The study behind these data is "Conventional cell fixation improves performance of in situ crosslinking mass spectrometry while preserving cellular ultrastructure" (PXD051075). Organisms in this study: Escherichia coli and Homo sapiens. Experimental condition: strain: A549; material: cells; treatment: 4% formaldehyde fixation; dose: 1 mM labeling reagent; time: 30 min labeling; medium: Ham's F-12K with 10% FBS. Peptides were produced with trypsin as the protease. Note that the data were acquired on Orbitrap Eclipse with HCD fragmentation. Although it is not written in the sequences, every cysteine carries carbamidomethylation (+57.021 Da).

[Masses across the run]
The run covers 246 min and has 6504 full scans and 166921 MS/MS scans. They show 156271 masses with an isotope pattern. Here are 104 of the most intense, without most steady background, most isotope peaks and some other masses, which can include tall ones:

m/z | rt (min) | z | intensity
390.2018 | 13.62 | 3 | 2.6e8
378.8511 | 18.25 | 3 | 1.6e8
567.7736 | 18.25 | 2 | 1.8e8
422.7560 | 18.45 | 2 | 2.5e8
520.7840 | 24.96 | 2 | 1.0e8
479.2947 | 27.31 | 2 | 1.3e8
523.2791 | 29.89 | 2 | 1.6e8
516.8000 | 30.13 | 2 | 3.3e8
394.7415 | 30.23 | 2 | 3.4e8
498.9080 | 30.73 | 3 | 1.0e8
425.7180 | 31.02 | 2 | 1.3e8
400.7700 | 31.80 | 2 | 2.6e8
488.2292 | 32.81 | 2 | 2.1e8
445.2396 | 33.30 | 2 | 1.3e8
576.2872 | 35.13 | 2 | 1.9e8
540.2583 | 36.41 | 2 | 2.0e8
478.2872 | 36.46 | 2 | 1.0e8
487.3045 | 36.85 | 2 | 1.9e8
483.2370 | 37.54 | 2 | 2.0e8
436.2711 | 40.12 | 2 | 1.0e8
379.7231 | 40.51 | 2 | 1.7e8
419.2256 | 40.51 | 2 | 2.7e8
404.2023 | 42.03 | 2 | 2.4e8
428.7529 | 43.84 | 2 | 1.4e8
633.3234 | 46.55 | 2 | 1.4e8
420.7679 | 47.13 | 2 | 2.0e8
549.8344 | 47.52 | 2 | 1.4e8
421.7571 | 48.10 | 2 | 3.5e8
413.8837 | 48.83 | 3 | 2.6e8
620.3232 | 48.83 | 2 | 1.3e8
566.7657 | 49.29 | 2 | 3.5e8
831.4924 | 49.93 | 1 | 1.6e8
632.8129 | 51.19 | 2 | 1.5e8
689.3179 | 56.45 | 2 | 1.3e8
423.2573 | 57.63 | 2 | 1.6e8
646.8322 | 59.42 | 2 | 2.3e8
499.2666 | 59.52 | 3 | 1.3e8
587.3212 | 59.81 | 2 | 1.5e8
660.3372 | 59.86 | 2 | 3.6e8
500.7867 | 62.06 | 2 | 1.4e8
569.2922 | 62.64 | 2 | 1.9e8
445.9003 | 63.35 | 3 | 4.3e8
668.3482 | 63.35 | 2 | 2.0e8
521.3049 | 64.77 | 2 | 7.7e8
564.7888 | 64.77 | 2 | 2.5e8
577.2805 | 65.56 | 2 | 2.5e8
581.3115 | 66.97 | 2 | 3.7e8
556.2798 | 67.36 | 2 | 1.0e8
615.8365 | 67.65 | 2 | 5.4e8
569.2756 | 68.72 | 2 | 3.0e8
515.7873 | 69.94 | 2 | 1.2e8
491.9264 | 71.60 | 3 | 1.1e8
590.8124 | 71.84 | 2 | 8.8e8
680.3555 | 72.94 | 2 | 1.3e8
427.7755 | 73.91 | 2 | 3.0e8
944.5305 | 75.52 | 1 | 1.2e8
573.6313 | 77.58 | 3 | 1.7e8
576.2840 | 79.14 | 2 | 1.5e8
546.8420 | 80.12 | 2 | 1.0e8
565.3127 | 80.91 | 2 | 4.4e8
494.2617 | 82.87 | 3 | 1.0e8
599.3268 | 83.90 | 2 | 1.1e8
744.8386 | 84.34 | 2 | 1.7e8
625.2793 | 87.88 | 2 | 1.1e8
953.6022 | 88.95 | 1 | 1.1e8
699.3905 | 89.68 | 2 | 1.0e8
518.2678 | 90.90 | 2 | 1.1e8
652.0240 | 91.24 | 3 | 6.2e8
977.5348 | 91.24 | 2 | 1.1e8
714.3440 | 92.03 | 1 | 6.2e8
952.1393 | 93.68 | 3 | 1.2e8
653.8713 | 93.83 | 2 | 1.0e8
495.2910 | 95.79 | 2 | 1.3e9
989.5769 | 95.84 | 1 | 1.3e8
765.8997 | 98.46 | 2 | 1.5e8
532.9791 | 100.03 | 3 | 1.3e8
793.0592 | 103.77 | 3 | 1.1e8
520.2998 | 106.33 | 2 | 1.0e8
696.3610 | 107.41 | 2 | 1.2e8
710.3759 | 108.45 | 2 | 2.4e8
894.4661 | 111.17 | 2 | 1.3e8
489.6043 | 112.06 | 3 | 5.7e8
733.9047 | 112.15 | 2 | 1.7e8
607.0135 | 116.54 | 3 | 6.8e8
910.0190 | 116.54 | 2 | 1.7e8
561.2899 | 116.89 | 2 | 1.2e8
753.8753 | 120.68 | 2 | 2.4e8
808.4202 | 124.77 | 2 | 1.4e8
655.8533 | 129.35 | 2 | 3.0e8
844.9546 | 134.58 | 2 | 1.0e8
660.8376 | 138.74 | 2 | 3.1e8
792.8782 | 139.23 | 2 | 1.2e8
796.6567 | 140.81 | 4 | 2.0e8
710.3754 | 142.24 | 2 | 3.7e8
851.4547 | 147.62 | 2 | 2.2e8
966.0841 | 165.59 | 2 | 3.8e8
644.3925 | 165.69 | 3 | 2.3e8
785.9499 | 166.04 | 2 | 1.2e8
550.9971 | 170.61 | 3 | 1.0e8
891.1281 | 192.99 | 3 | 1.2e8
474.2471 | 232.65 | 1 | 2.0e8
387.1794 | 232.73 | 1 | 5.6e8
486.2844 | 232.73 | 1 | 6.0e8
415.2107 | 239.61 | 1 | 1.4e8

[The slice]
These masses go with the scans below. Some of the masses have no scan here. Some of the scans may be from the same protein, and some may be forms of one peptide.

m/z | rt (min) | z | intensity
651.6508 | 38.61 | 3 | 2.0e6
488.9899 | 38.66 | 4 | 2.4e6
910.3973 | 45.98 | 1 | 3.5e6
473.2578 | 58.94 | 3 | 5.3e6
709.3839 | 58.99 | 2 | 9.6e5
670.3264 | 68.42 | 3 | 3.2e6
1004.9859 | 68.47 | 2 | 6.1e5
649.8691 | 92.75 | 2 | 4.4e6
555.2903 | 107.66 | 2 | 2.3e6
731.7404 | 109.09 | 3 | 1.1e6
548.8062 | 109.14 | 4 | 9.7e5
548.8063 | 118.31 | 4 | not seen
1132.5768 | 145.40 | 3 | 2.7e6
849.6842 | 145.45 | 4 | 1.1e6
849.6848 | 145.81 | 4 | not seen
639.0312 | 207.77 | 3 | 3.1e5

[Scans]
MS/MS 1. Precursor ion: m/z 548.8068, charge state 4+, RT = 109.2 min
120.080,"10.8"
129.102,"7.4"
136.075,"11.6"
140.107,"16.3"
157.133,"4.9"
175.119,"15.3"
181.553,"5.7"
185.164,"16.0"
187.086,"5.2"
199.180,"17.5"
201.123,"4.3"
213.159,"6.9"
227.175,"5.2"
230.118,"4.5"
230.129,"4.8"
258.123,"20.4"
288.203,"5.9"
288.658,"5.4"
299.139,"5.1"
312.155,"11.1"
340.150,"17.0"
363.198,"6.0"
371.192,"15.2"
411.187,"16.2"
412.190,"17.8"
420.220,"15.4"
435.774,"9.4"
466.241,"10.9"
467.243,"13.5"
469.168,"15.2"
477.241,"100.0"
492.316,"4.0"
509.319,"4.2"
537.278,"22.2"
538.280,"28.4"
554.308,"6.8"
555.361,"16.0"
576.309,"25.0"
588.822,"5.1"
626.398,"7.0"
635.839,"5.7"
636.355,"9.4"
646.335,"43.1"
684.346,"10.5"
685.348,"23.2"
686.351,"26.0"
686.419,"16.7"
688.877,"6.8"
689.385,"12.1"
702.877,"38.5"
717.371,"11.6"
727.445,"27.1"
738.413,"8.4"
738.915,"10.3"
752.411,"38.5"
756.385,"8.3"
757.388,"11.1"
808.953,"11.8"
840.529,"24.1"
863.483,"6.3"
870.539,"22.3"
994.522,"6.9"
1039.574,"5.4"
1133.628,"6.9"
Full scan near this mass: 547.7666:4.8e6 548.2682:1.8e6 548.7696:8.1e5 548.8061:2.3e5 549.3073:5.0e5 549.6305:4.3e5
Proposed peptide: DAK[Propionyl]LDKAQIHDLVLVGGSTR
Posterior probability: 85%
Ion assignments: 175.12 y1; 230.12 y5-H2O++; 288.66 y6++; 363.20 y3; 371.19 b3; 420.22 y4; 477.24 y5; 576.31 y6; 588.82 b10++; 646.34 b11++; 702.88 b12++; 752.41 b13++; 808.95 b14++; 1039.57 b9

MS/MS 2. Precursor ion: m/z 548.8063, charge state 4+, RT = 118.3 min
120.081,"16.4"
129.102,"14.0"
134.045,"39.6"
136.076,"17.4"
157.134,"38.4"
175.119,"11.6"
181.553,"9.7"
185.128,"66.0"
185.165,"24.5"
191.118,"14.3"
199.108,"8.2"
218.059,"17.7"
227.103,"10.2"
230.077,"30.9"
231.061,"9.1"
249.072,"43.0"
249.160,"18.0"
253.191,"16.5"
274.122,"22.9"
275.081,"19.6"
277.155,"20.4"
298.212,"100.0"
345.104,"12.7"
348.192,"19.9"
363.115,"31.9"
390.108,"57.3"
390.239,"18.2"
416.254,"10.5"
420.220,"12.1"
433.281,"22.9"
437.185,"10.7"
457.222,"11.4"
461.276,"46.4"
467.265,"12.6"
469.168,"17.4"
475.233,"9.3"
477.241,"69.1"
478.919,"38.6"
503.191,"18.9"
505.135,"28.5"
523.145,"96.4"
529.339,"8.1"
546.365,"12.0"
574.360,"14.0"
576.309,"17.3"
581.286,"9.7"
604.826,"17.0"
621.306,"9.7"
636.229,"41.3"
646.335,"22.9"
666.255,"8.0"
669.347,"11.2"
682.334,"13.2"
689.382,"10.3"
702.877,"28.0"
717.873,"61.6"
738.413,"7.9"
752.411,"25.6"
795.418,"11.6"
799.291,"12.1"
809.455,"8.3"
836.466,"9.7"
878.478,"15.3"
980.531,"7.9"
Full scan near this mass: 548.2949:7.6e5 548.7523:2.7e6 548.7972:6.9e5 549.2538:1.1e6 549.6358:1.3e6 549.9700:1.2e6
Proposed peptide: DAK[Propionyl]LDKAQIHDLVLVGGSTR
Posterior probability: 25%
Could also be: DAKLDK[Propionyl]AQIHDLVLVGGSTR 10%
The site of the modification is ambiguous.
Ion assignments (first sequence): 175.12 y1; 420.22 y4; 477.24 y5; 576.31 y6; 581.29 b5-H2O; 646.34 b11++; 702.88 b12++; 752.41 b13++; 878.48 b16-NH3++

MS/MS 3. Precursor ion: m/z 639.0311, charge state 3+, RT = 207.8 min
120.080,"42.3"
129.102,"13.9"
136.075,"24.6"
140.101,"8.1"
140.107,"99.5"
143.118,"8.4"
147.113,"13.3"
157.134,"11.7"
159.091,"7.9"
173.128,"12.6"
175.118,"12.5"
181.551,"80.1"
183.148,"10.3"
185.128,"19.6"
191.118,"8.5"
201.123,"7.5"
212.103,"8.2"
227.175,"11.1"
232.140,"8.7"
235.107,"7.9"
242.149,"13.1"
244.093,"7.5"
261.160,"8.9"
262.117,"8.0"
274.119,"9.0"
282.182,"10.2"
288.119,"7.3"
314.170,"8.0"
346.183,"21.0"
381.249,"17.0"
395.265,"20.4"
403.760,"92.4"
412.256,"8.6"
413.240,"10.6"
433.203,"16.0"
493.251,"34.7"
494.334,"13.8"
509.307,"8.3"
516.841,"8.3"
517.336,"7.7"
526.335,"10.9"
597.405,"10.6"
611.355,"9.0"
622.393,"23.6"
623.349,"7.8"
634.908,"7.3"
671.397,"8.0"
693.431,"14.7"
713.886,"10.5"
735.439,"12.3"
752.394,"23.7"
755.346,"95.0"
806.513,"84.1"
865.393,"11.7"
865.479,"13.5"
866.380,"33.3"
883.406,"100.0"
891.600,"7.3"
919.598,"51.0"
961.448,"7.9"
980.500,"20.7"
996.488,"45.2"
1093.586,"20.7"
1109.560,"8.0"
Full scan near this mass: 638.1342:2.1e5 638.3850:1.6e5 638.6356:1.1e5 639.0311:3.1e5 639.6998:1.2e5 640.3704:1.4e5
Proposed peptide: IPK[Propionyl]VQK[Propionyl]LLQDFFNGR
Posterior probability: 70%
Ion assignments: 120.08 immonium F; 175.12 y1; 183.15 a2; 227.18 internal LL; 232.14 y2; 242.15 internal LQ; 244.09 internal QD; 262.12 internal FN; 282.18 internal PK[Propionyl]; 346.18 y3; 381.25 internal PK[Propionyl]V; 395.27 b3; 403.76 b6++; 412.26 internal K[Propionyl]VQ; 433.20 y7-H2O++; 493.25 y4; 494.33 b4; 509.31 internal PK[Propionyl]VQ; 516.84 b8++; 622.39 b5; 693.43 internal PK[Propionyl]VQK[Propionyl]; 752.39 y12-NH3++; 755.35 y6; 806.51 b6; 865.39 y7-H2O; 866.38 y7-NH3; 883.41 y7; 891.60 a7; 919.60 b7; 996.49 y8

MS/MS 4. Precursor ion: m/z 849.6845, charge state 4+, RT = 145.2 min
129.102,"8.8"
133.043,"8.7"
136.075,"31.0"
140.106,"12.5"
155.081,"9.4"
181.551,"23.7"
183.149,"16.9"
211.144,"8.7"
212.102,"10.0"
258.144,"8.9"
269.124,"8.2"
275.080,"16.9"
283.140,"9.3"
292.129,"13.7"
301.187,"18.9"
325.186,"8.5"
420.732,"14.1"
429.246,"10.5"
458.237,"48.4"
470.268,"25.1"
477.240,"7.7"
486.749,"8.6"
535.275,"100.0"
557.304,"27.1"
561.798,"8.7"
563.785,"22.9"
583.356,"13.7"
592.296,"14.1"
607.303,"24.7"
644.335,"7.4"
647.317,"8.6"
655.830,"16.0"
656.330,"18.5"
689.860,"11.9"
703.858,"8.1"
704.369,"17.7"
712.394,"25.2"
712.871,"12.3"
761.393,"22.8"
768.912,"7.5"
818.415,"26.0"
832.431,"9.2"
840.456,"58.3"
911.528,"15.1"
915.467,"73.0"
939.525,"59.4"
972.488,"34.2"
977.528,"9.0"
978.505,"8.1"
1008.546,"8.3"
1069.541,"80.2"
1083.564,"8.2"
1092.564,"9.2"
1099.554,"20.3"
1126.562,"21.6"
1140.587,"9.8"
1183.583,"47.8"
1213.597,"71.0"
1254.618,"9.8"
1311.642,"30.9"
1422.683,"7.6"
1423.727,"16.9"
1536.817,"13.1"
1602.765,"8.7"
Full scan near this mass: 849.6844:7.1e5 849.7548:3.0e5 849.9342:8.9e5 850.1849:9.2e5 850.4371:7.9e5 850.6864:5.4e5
Proposed peptide: RK[Propionyl]ELEQVCNPIISGLYQGAGGPGPGGFGAQGPK
Posterior probability: 90%
Ion assignments: 129.10 y1-H2O; 133.04 immonium C(cam); 136.08 immonium Y; 155.08 internal GP; 183.15 internal PI-CO; 211.14 internal PI; 212.10 internal NP; 258.14 internal ISG; 269.12 internal GGPG; 275.08 internal CN; 283.14 internal QGP; 292.13 internal YQ; 301.19 y3; 325.19 internal NPI; 420.73 b6++; 429.25 y4; 458.24 y10++; 470.27 b3; 486.75 y11++; 535.28 y12++; 557.30 y6; 563.79 y13++; 583.36 b4; 592.30 y14++; 607.30 b9++; 647.32 b10-NH3++; 655.83 b10++; 656.33 y16++; 703.86 b11-NH3++; 704.37 y7; 712.39 b5; 761.39 y8; 768.91 b12++; 818.42 y9; 832.43 b14-NH3++; 840.46 b6; 911.53 a7; 915.47 y10; 939.53 b7; 972.49 y11; 1069.54 y12; 1099.55 b8; 1126.56 y13; 1183.58 y14; 1213.60 b9; 1254.62 y15; 1311.64 y16; 1422.68 y17-NH3; 1423.73 b11; 1536.82 b12; 1602.77 y18

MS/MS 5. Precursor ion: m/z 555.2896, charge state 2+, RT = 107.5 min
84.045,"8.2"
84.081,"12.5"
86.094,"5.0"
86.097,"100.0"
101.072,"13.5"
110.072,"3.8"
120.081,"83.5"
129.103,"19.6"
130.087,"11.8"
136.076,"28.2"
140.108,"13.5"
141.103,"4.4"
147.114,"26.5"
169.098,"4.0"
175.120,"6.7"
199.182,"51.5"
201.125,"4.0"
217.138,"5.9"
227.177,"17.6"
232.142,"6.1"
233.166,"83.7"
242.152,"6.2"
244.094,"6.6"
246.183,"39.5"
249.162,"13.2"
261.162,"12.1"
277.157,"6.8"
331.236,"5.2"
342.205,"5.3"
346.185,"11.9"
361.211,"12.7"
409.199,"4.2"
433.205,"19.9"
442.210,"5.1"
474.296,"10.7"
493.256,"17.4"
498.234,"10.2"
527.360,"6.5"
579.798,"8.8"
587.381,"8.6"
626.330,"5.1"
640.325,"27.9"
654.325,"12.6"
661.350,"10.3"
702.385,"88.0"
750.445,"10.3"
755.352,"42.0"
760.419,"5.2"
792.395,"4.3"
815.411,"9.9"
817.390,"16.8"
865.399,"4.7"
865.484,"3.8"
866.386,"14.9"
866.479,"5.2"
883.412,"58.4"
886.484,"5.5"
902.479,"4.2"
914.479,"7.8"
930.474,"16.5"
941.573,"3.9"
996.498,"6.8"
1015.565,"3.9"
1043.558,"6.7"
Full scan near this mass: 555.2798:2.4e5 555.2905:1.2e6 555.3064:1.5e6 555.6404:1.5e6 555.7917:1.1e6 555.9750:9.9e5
Proposed peptide: LLQDFFNGR
Posterior probability: 99%
Ion assignments: 84.05 immonium Q-NH3; 86.10 immonium L/I; 101.07 immonium Q; 120.08 immonium F; 175.12 y1; 199.18 a2; 227.18 b2; 232.14 y2; 242.15 internal LQ; 244.09 internal QD; 346.19 y3; 433.21 y7-H2O++; 442.21 y7++; 493.26 y4; 640.33 y5; 755.35 y6; 865.40 y7-H2O; 866.39 y7-NH3; 883.41 y7; 996.50 y8

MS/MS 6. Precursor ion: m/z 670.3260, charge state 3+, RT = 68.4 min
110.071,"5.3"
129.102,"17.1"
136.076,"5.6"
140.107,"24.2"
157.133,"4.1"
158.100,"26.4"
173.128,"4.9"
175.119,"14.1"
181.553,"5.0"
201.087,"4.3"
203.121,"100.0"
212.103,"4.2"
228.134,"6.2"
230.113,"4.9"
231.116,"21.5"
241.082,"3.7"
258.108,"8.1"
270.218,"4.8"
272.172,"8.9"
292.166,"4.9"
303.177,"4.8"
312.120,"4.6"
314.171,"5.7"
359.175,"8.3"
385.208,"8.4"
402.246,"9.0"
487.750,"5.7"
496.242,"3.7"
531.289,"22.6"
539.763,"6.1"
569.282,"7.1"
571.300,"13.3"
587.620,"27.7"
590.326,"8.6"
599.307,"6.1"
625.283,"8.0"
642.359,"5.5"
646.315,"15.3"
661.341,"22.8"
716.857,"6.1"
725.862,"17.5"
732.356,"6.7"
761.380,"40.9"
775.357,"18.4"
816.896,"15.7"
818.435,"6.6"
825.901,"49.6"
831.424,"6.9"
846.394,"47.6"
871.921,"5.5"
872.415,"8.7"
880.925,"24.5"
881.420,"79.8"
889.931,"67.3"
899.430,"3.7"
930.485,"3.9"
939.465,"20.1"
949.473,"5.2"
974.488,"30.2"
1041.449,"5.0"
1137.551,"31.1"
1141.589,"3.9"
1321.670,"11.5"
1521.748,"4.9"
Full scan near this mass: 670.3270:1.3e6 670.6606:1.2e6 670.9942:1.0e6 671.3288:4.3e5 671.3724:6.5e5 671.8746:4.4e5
Proposed peptide: MVQEAEK[Propionyl]YKAEDEVQR
Posterior probability: 90%
Ion assignments: 136.08 immonium Y; 175.12 y1; 201.09 internal EA; 203.12 a2; 228.13 internal VQ; 230.11 internal QE-CO; 231.12 b2; 258.11 internal QE; 292.17 internal YK; 303.18 y2; 314.17 internal EK[Propionyl]; 359.18 b3; 385.21 internal AEK[Propionyl]; 402.25 y3; 487.75 y8++; 531.29 y4; 569.28 y9++; 646.32 y5; 661.34 y10++; 716.86 y11-H2O++; 725.86 y11++; 761.38 y12++; 775.36 y6; 816.90 y13-H2O++; 825.90 y13++; 846.39 y7; 872.42 b7; 880.93 y14-H2O++; 881.42 y14-NH3++; 889.93 y14++; 939.47 y15++; 974.49 y8; 1137.55 y9; 1321.67 y10; 1521.75 y12

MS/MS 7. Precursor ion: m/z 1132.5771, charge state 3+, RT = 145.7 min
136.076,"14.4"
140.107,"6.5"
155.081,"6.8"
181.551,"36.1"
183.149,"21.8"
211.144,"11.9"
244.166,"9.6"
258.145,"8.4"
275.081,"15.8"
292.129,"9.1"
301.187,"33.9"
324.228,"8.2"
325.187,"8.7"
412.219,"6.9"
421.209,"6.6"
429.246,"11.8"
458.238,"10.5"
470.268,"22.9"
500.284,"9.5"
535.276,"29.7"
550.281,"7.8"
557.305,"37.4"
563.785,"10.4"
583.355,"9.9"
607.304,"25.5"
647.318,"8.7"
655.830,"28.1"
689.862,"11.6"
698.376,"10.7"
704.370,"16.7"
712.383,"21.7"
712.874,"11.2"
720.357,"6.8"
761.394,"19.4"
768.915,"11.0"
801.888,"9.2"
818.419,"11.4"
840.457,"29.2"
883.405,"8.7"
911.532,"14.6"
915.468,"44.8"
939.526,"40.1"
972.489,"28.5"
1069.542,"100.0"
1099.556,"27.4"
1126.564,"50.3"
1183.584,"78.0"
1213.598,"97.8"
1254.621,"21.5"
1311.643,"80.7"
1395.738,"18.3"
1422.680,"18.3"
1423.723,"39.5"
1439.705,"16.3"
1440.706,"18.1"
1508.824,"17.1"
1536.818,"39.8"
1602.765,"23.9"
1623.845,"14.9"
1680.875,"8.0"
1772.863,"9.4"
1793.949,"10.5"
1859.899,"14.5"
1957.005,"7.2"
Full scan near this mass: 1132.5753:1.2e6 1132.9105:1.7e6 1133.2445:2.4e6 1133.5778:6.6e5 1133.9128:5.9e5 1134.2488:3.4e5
Same neutral mass as scan 4, in a different charge state and at about the same time. The peaks in common include that scan's y12, y12++, y13, y13++, y14, y15, y16 and y18.
Proposed peptide: RK[Propionyl]ELEQVCNPIISGLYQGAGGPGPGGFGAQGPK
Posterior probability: 90%
Ion assignments: 136.08 immonium Y; 155.08 internal GP; 183.15 internal PI-CO; 211.14 internal PI; 244.17 y2; 258.15 internal ISG; 275.08 internal CN; 292.13 internal YQ; 301.19 y3; 324.23 internal PII; 325.19 internal NPI; 412.22 y4-NH3; 421.21 internal SGLY; 429.25 y4; 458.24 y10++; 470.27 b3; 500.28 y5; 535.28 y12++; 550.28 b8++; 557.31 y6; 563.79 y13++; 583.36 b4; 607.30 b9++; 647.32 b10-NH3++; 655.83 b10++; 704.37 y7; 720.36 y17++; 761.39 y8; 768.92 b12++; 801.89 y18++; 818.42 y9; 840.46 b6; 911.53 a7; 915.47 y10; 939.53 b7; 972.49 y11; 1069.54 y12; 1099.56 b8; 1126.56 y13; 1183.58 y14; 1213.60 b9; 1254.62 y15; 1311.64 y16; 1395.74 a11; 1422.68 y17-NH3; 1423.72 b11; 1439.71 y17; 1440.71 y17 M+1; 1508.82 a12; 1536.82 b12; 1602.77 y18; 1623.85 b13; 1680.88 b14; 1772.86 y20; 1793.95 b15; 1859.90 y21; 1957.01 b16

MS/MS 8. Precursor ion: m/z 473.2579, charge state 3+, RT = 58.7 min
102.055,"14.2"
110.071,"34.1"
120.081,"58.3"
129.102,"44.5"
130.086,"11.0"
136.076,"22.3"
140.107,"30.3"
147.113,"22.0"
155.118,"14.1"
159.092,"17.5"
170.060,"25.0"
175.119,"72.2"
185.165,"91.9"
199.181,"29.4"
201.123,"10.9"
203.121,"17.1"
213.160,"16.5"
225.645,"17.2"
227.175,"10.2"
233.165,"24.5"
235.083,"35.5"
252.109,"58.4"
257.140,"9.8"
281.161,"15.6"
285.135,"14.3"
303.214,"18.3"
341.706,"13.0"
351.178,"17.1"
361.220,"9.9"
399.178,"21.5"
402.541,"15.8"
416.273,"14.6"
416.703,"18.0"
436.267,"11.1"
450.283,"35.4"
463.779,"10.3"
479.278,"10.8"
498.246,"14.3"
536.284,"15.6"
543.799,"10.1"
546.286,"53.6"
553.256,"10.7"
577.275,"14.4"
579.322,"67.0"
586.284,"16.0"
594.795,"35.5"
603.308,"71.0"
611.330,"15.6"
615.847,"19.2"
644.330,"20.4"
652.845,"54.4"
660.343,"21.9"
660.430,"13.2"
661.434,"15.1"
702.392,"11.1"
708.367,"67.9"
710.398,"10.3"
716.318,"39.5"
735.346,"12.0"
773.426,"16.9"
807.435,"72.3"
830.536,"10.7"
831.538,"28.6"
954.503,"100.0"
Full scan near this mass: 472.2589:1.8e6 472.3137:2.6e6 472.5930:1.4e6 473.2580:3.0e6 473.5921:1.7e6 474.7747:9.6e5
Proposed peptide: LVNHFVEEFKR
Posterior probability: 99%
Ion assignments: 102.06 immonium E; 110.07 immonium H; 120.08 immonium F; 175.12 y1; 185.17 a2; 213.16 b2; 225.65 y3++; 252.11 internal NH; 257.14 internal HF-CO; 281.16 y4-H2O++; 285.14 internal HF; 303.21 y2; 351.18 internal VNH; 399.18 internal NHF; 402.54 y9+++; 450.28 y3; 498.25 internal VNHF; 546.29 y8++; 579.32 y4; 594.80 y9-NH3++; 603.31 y9++; 611.33 b5; 644.33 y10-NH3++; 652.85 y10++; 708.37 y5; 710.40 b6; 807.44 y6; 954.50 y7

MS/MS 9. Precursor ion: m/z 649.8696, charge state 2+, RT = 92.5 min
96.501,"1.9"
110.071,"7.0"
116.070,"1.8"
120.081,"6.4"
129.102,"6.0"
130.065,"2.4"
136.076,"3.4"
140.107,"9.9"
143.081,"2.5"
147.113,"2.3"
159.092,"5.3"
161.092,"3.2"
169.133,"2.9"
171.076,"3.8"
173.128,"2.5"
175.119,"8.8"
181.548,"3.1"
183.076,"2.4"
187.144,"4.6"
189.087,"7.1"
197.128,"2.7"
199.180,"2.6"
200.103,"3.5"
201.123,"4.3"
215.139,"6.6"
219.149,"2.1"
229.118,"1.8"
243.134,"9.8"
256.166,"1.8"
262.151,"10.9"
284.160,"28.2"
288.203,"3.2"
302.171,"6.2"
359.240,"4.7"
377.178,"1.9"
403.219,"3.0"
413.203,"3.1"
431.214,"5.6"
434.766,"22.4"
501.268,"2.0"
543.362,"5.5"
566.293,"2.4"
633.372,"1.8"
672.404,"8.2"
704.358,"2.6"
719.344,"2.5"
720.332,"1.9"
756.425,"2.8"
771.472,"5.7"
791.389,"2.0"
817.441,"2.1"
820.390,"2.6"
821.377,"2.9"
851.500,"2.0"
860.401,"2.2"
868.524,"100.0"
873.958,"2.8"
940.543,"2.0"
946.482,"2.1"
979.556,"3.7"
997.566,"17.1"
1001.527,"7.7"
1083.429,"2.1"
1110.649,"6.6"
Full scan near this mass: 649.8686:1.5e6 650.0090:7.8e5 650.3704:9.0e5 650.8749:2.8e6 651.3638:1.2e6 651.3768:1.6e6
Proposed peptide: STLEPVEK[Propionyl]ALR
Posterior probability: 90%
Ion assignments: 161.09 a2; 169.13 internal PV-CO; 171.08 b2-H2O; 175.12 y1; 187.14 internal TL-CO; 189.09 b2; 197.13 internal PV; 201.12 internal VE-CO; 215.14 internal TL; 229.12 internal VE; 243.13 internal LE; 256.17 internal K[Propionyl]A; 284.16 b3-H2O; 288.20 y2; 302.17 b3; 359.24 y3; 403.22 a4; 413.20 b4-H2O; 431.21 b4; 434.77 y7++; 543.36 y4; 672.40 y5; 771.47 y6; 851.50 y7-NH3; 868.52 y7; 979.56 y8-H2O; 997.57 y8; 1110.65 y9

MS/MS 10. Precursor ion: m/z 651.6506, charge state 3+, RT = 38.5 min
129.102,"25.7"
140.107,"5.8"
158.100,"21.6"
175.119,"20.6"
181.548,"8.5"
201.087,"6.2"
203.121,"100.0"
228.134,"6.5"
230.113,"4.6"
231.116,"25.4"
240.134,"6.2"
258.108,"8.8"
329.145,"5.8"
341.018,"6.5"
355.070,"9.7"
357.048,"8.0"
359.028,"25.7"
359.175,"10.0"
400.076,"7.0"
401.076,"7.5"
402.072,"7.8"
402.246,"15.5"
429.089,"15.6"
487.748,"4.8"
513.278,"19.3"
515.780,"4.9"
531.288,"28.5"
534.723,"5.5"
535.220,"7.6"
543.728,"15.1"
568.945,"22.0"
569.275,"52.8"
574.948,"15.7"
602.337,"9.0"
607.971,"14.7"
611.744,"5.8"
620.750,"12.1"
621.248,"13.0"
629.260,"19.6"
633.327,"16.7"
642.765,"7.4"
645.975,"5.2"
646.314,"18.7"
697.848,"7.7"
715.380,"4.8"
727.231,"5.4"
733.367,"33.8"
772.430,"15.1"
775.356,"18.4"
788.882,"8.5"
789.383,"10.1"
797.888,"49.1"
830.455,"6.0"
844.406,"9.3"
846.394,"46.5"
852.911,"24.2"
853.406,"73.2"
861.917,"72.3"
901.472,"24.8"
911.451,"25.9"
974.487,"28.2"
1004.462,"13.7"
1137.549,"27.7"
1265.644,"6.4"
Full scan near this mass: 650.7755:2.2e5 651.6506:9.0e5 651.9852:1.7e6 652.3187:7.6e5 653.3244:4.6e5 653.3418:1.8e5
Relative to scan 6, the neutral mass is about 56.03 Da lighter. Shared peaks include scan 6's y4, y5, y6, y7, y8, y8++, y9 and y9++. Moved by the same mass, divided by the ion's charge: that scan's y10 to 1265.64, y10++ to 633.33, y11++ to 697.85, y12++ to 733.37, y13++ to 797.89.
Proposed peptide: MVQEAEKYKAEDEVQR
Posterior probability: 99%
Ion assignments: 175.12 y1; 201.09 internal EA; 203.12 a2; 228.13 internal VQ; 230.11 internal QE-CO; 231.12 b2; 258.11 internal QE; 329.15 internal QEA; 359.18 b3; 402.25 y3; 487.75 y8++; 513.28 y4-H2O; 531.29 y4; 569.28 y9++; 574.95 y14+++; 607.97 y15+++; 633.33 y10++; 645.98 p-NH3+++; 646.31 y5; 697.85 y11++; 733.37 y12++; 775.36 y6; 788.88 y13-H2O++; 789.38 y13-H2O++ M+1; 797.89 y13++; 846.39 y7; 852.91 y14-H2O++; 853.41 y14-NH3++; 861.92 y14++; 911.45 y15++; 974.49 y8; 1137.55 y9; 1265.64 y10

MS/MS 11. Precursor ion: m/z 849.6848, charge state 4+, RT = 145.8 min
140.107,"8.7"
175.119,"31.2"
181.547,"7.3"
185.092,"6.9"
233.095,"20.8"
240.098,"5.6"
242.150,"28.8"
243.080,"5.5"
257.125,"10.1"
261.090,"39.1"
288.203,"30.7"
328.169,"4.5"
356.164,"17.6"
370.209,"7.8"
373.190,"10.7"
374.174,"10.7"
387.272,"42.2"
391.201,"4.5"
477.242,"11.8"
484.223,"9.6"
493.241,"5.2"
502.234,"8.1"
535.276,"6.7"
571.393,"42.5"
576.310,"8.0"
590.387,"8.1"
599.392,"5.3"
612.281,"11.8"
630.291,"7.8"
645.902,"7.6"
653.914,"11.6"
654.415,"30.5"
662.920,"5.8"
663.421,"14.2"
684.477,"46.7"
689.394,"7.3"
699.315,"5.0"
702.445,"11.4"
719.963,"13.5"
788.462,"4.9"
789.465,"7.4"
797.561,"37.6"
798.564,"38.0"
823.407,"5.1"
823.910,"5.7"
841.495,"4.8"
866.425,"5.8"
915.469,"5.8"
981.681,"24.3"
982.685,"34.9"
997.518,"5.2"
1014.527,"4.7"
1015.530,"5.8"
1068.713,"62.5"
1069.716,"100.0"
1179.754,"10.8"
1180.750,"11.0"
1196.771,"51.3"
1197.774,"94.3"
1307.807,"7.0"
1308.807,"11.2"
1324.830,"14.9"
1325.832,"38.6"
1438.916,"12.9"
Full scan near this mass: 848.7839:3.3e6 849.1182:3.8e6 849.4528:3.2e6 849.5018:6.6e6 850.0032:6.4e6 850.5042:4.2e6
Proposed peptide: unidentified

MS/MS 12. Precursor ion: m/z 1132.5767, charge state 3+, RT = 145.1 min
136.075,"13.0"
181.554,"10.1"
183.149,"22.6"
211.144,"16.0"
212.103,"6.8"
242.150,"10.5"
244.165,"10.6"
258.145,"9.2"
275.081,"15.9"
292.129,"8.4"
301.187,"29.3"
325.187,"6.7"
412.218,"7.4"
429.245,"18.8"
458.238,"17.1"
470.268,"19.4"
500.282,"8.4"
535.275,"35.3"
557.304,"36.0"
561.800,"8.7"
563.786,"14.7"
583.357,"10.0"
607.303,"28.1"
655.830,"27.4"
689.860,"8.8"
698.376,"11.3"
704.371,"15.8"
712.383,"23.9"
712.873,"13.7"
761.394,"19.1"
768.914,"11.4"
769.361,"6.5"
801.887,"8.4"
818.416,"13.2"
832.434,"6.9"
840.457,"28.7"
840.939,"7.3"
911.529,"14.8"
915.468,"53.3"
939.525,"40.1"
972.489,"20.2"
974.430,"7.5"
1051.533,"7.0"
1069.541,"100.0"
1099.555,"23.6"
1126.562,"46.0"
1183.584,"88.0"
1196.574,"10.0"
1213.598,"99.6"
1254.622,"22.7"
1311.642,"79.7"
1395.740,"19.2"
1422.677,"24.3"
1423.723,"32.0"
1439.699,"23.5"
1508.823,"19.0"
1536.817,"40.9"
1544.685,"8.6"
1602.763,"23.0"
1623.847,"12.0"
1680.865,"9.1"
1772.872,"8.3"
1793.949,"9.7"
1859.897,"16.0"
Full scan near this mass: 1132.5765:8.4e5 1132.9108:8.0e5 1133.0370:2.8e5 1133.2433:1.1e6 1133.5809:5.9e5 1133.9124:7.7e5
Same neutral mass as scan 4, at another charge and at about the same time. The peaks in common include that scan's y12, y12++, y13, y13++, y14, y15, y16 and y18.
Proposed peptide: RK[Propionyl]ELEQVCNPIISGLYQGAGGPGPGGFGAQGPK
Posterior probability: 90%
Ion assignments: 136.08 immonium Y; 183.15 internal PI-CO; 211.14 internal PI; 212.10 internal NP; 244.17 y2; 258.15 internal ISG; 275.08 internal CN; 292.13 internal YQ; 301.19 y3; 325.19 internal NPI; 412.22 y4-NH3; 429.25 y4; 458.24 y10++; 470.27 b3; 500.28 y5; 535.28 y12++; 557.30 y6; 563.79 y13++; 583.36 b4; 607.30 b9++; 655.83 b10++; 704.37 y7; 761.39 y8; 768.91 b12++; 801.89 y18++; 818.42 y9; 832.43 b14-NH3++; 840.46 b6; 840.94 b14++; 911.53 a7; 915.47 y10; 939.53 b7; 972.49 y11; 1069.54 y12; 1099.56 b8; 1126.56 y13; 1183.58 y14; 1196.57 b9-NH3; 1213.60 b9; 1254.62 y15; 1311.64 y16; 1395.74 a11; 1422.68 y17-NH3; 1423.72 b11; 1439.70 y17; 1508.82 a12; 1536.82 b12; 1602.76 y18; 1623.85 b13; 1680.87 b14; 1772.87 y20; 1793.95 b15; 1859.90 y21

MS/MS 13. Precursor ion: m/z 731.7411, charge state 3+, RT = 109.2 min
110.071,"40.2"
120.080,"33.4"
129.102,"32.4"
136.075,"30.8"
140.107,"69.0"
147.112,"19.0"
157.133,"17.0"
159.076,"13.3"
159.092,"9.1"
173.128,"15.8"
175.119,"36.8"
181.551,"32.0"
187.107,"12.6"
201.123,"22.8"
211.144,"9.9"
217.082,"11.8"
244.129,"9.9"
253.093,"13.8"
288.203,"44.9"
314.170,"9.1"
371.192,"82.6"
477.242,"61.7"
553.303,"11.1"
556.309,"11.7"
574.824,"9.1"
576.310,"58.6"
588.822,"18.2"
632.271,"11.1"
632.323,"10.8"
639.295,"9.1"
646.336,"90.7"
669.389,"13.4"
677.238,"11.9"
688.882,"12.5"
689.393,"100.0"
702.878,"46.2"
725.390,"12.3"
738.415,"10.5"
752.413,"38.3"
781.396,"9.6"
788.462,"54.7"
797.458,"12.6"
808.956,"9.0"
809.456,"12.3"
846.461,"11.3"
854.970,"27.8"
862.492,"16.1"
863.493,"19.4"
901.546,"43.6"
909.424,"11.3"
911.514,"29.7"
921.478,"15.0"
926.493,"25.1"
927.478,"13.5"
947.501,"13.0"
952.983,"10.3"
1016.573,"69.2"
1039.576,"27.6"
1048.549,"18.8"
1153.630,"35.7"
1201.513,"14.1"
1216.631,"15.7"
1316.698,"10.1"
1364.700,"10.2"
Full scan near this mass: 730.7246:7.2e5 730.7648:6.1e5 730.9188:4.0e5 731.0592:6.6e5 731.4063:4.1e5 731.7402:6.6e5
Proposed peptide: DAK[Propionyl]LDKAQIHDLVLVGGSTR via the M+1 peak
Posterior probability: 90%
Ion assignments: 110.07 immonium H; 159.08 a2; 175.12 y1; 244.13 internal DK; 253.09 internal HD; 371.19 b3; 477.24 y5; 576.31 y6; 588.82 b10++; 646.34 b11++; 669.39 y18+++; 688.88 y13-H2O++; 689.39 y7; 702.88 b12++; 752.41 b13++; 788.46 y8; 797.46 y15++; 808.96 b14++; 809.46 b14++ M+1; 846.46 y16-NH3++; 854.97 y16++; 901.55 y9; 911.51 y17++; 926.49 b8; 1016.57 y10; 1039.58 b9; 1153.63 y11

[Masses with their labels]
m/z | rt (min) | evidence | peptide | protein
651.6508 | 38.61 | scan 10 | MVQEAEKYKAEDEVQR | HSPA1A
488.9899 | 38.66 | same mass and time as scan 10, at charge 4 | MVQEAEKYKAEDEVQR | HSPA1A
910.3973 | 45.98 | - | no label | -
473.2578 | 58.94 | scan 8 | LVNHFVEEFKR | HSPA1A
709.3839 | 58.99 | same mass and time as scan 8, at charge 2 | LVNHFVEEFKR | HSPA1A
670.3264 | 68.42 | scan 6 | MVQEAEK[Propionyl]YKAEDEVQR | HSPA1A
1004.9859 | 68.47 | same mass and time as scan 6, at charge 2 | MVQEAEK[Propionyl]YKAEDEVQR | HSPA1A
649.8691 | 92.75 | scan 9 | STLEPVEK[Propionyl]ALR | HSPA1A (or a close relative)
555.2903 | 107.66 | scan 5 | LLQDFFNGR | HSPA1A
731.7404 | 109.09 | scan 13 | DAK[Propionyl]LDKAQIHDLVLVGGSTR via the M+1 peak | HSPA1A
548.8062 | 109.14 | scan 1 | DAK[Propionyl]LDKAQIHDLVLVGGSTR | HSPA1A
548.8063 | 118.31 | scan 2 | DAK[Propionyl]LDKAQIHDLVLVGGSTR (only a guess) | HSPA1A, if the peptide is right
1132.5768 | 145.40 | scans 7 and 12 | RK[Propionyl]ELEQVCNPIISGLYQGAGGPGPGGFGAQGPK | HSPA1A
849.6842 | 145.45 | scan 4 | RK[Propionyl]ELEQVCNPIISGLYQGAGGPGPGGFGAQGPK | HSPA1A
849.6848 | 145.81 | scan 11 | no label | -
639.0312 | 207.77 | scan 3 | IPK[Propionyl]VQK[Propionyl]LLQDFFNGR (uncertain) | HSPA1A, if the peptide is right

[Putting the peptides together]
- Scans 1, 4, 5, 6, 7, 8, 9, 10, 12 and 13: 6 peptides of Heat shock 70 kDa protein 1A (HSPA1A, P0DMV8). These scans cover residues 237-247, 312-342, 349-357, 518-533 and 596-628 of its 641 residues. 1 of the peptides could also come from a close relative. Scans 2 and 3 may belong here too.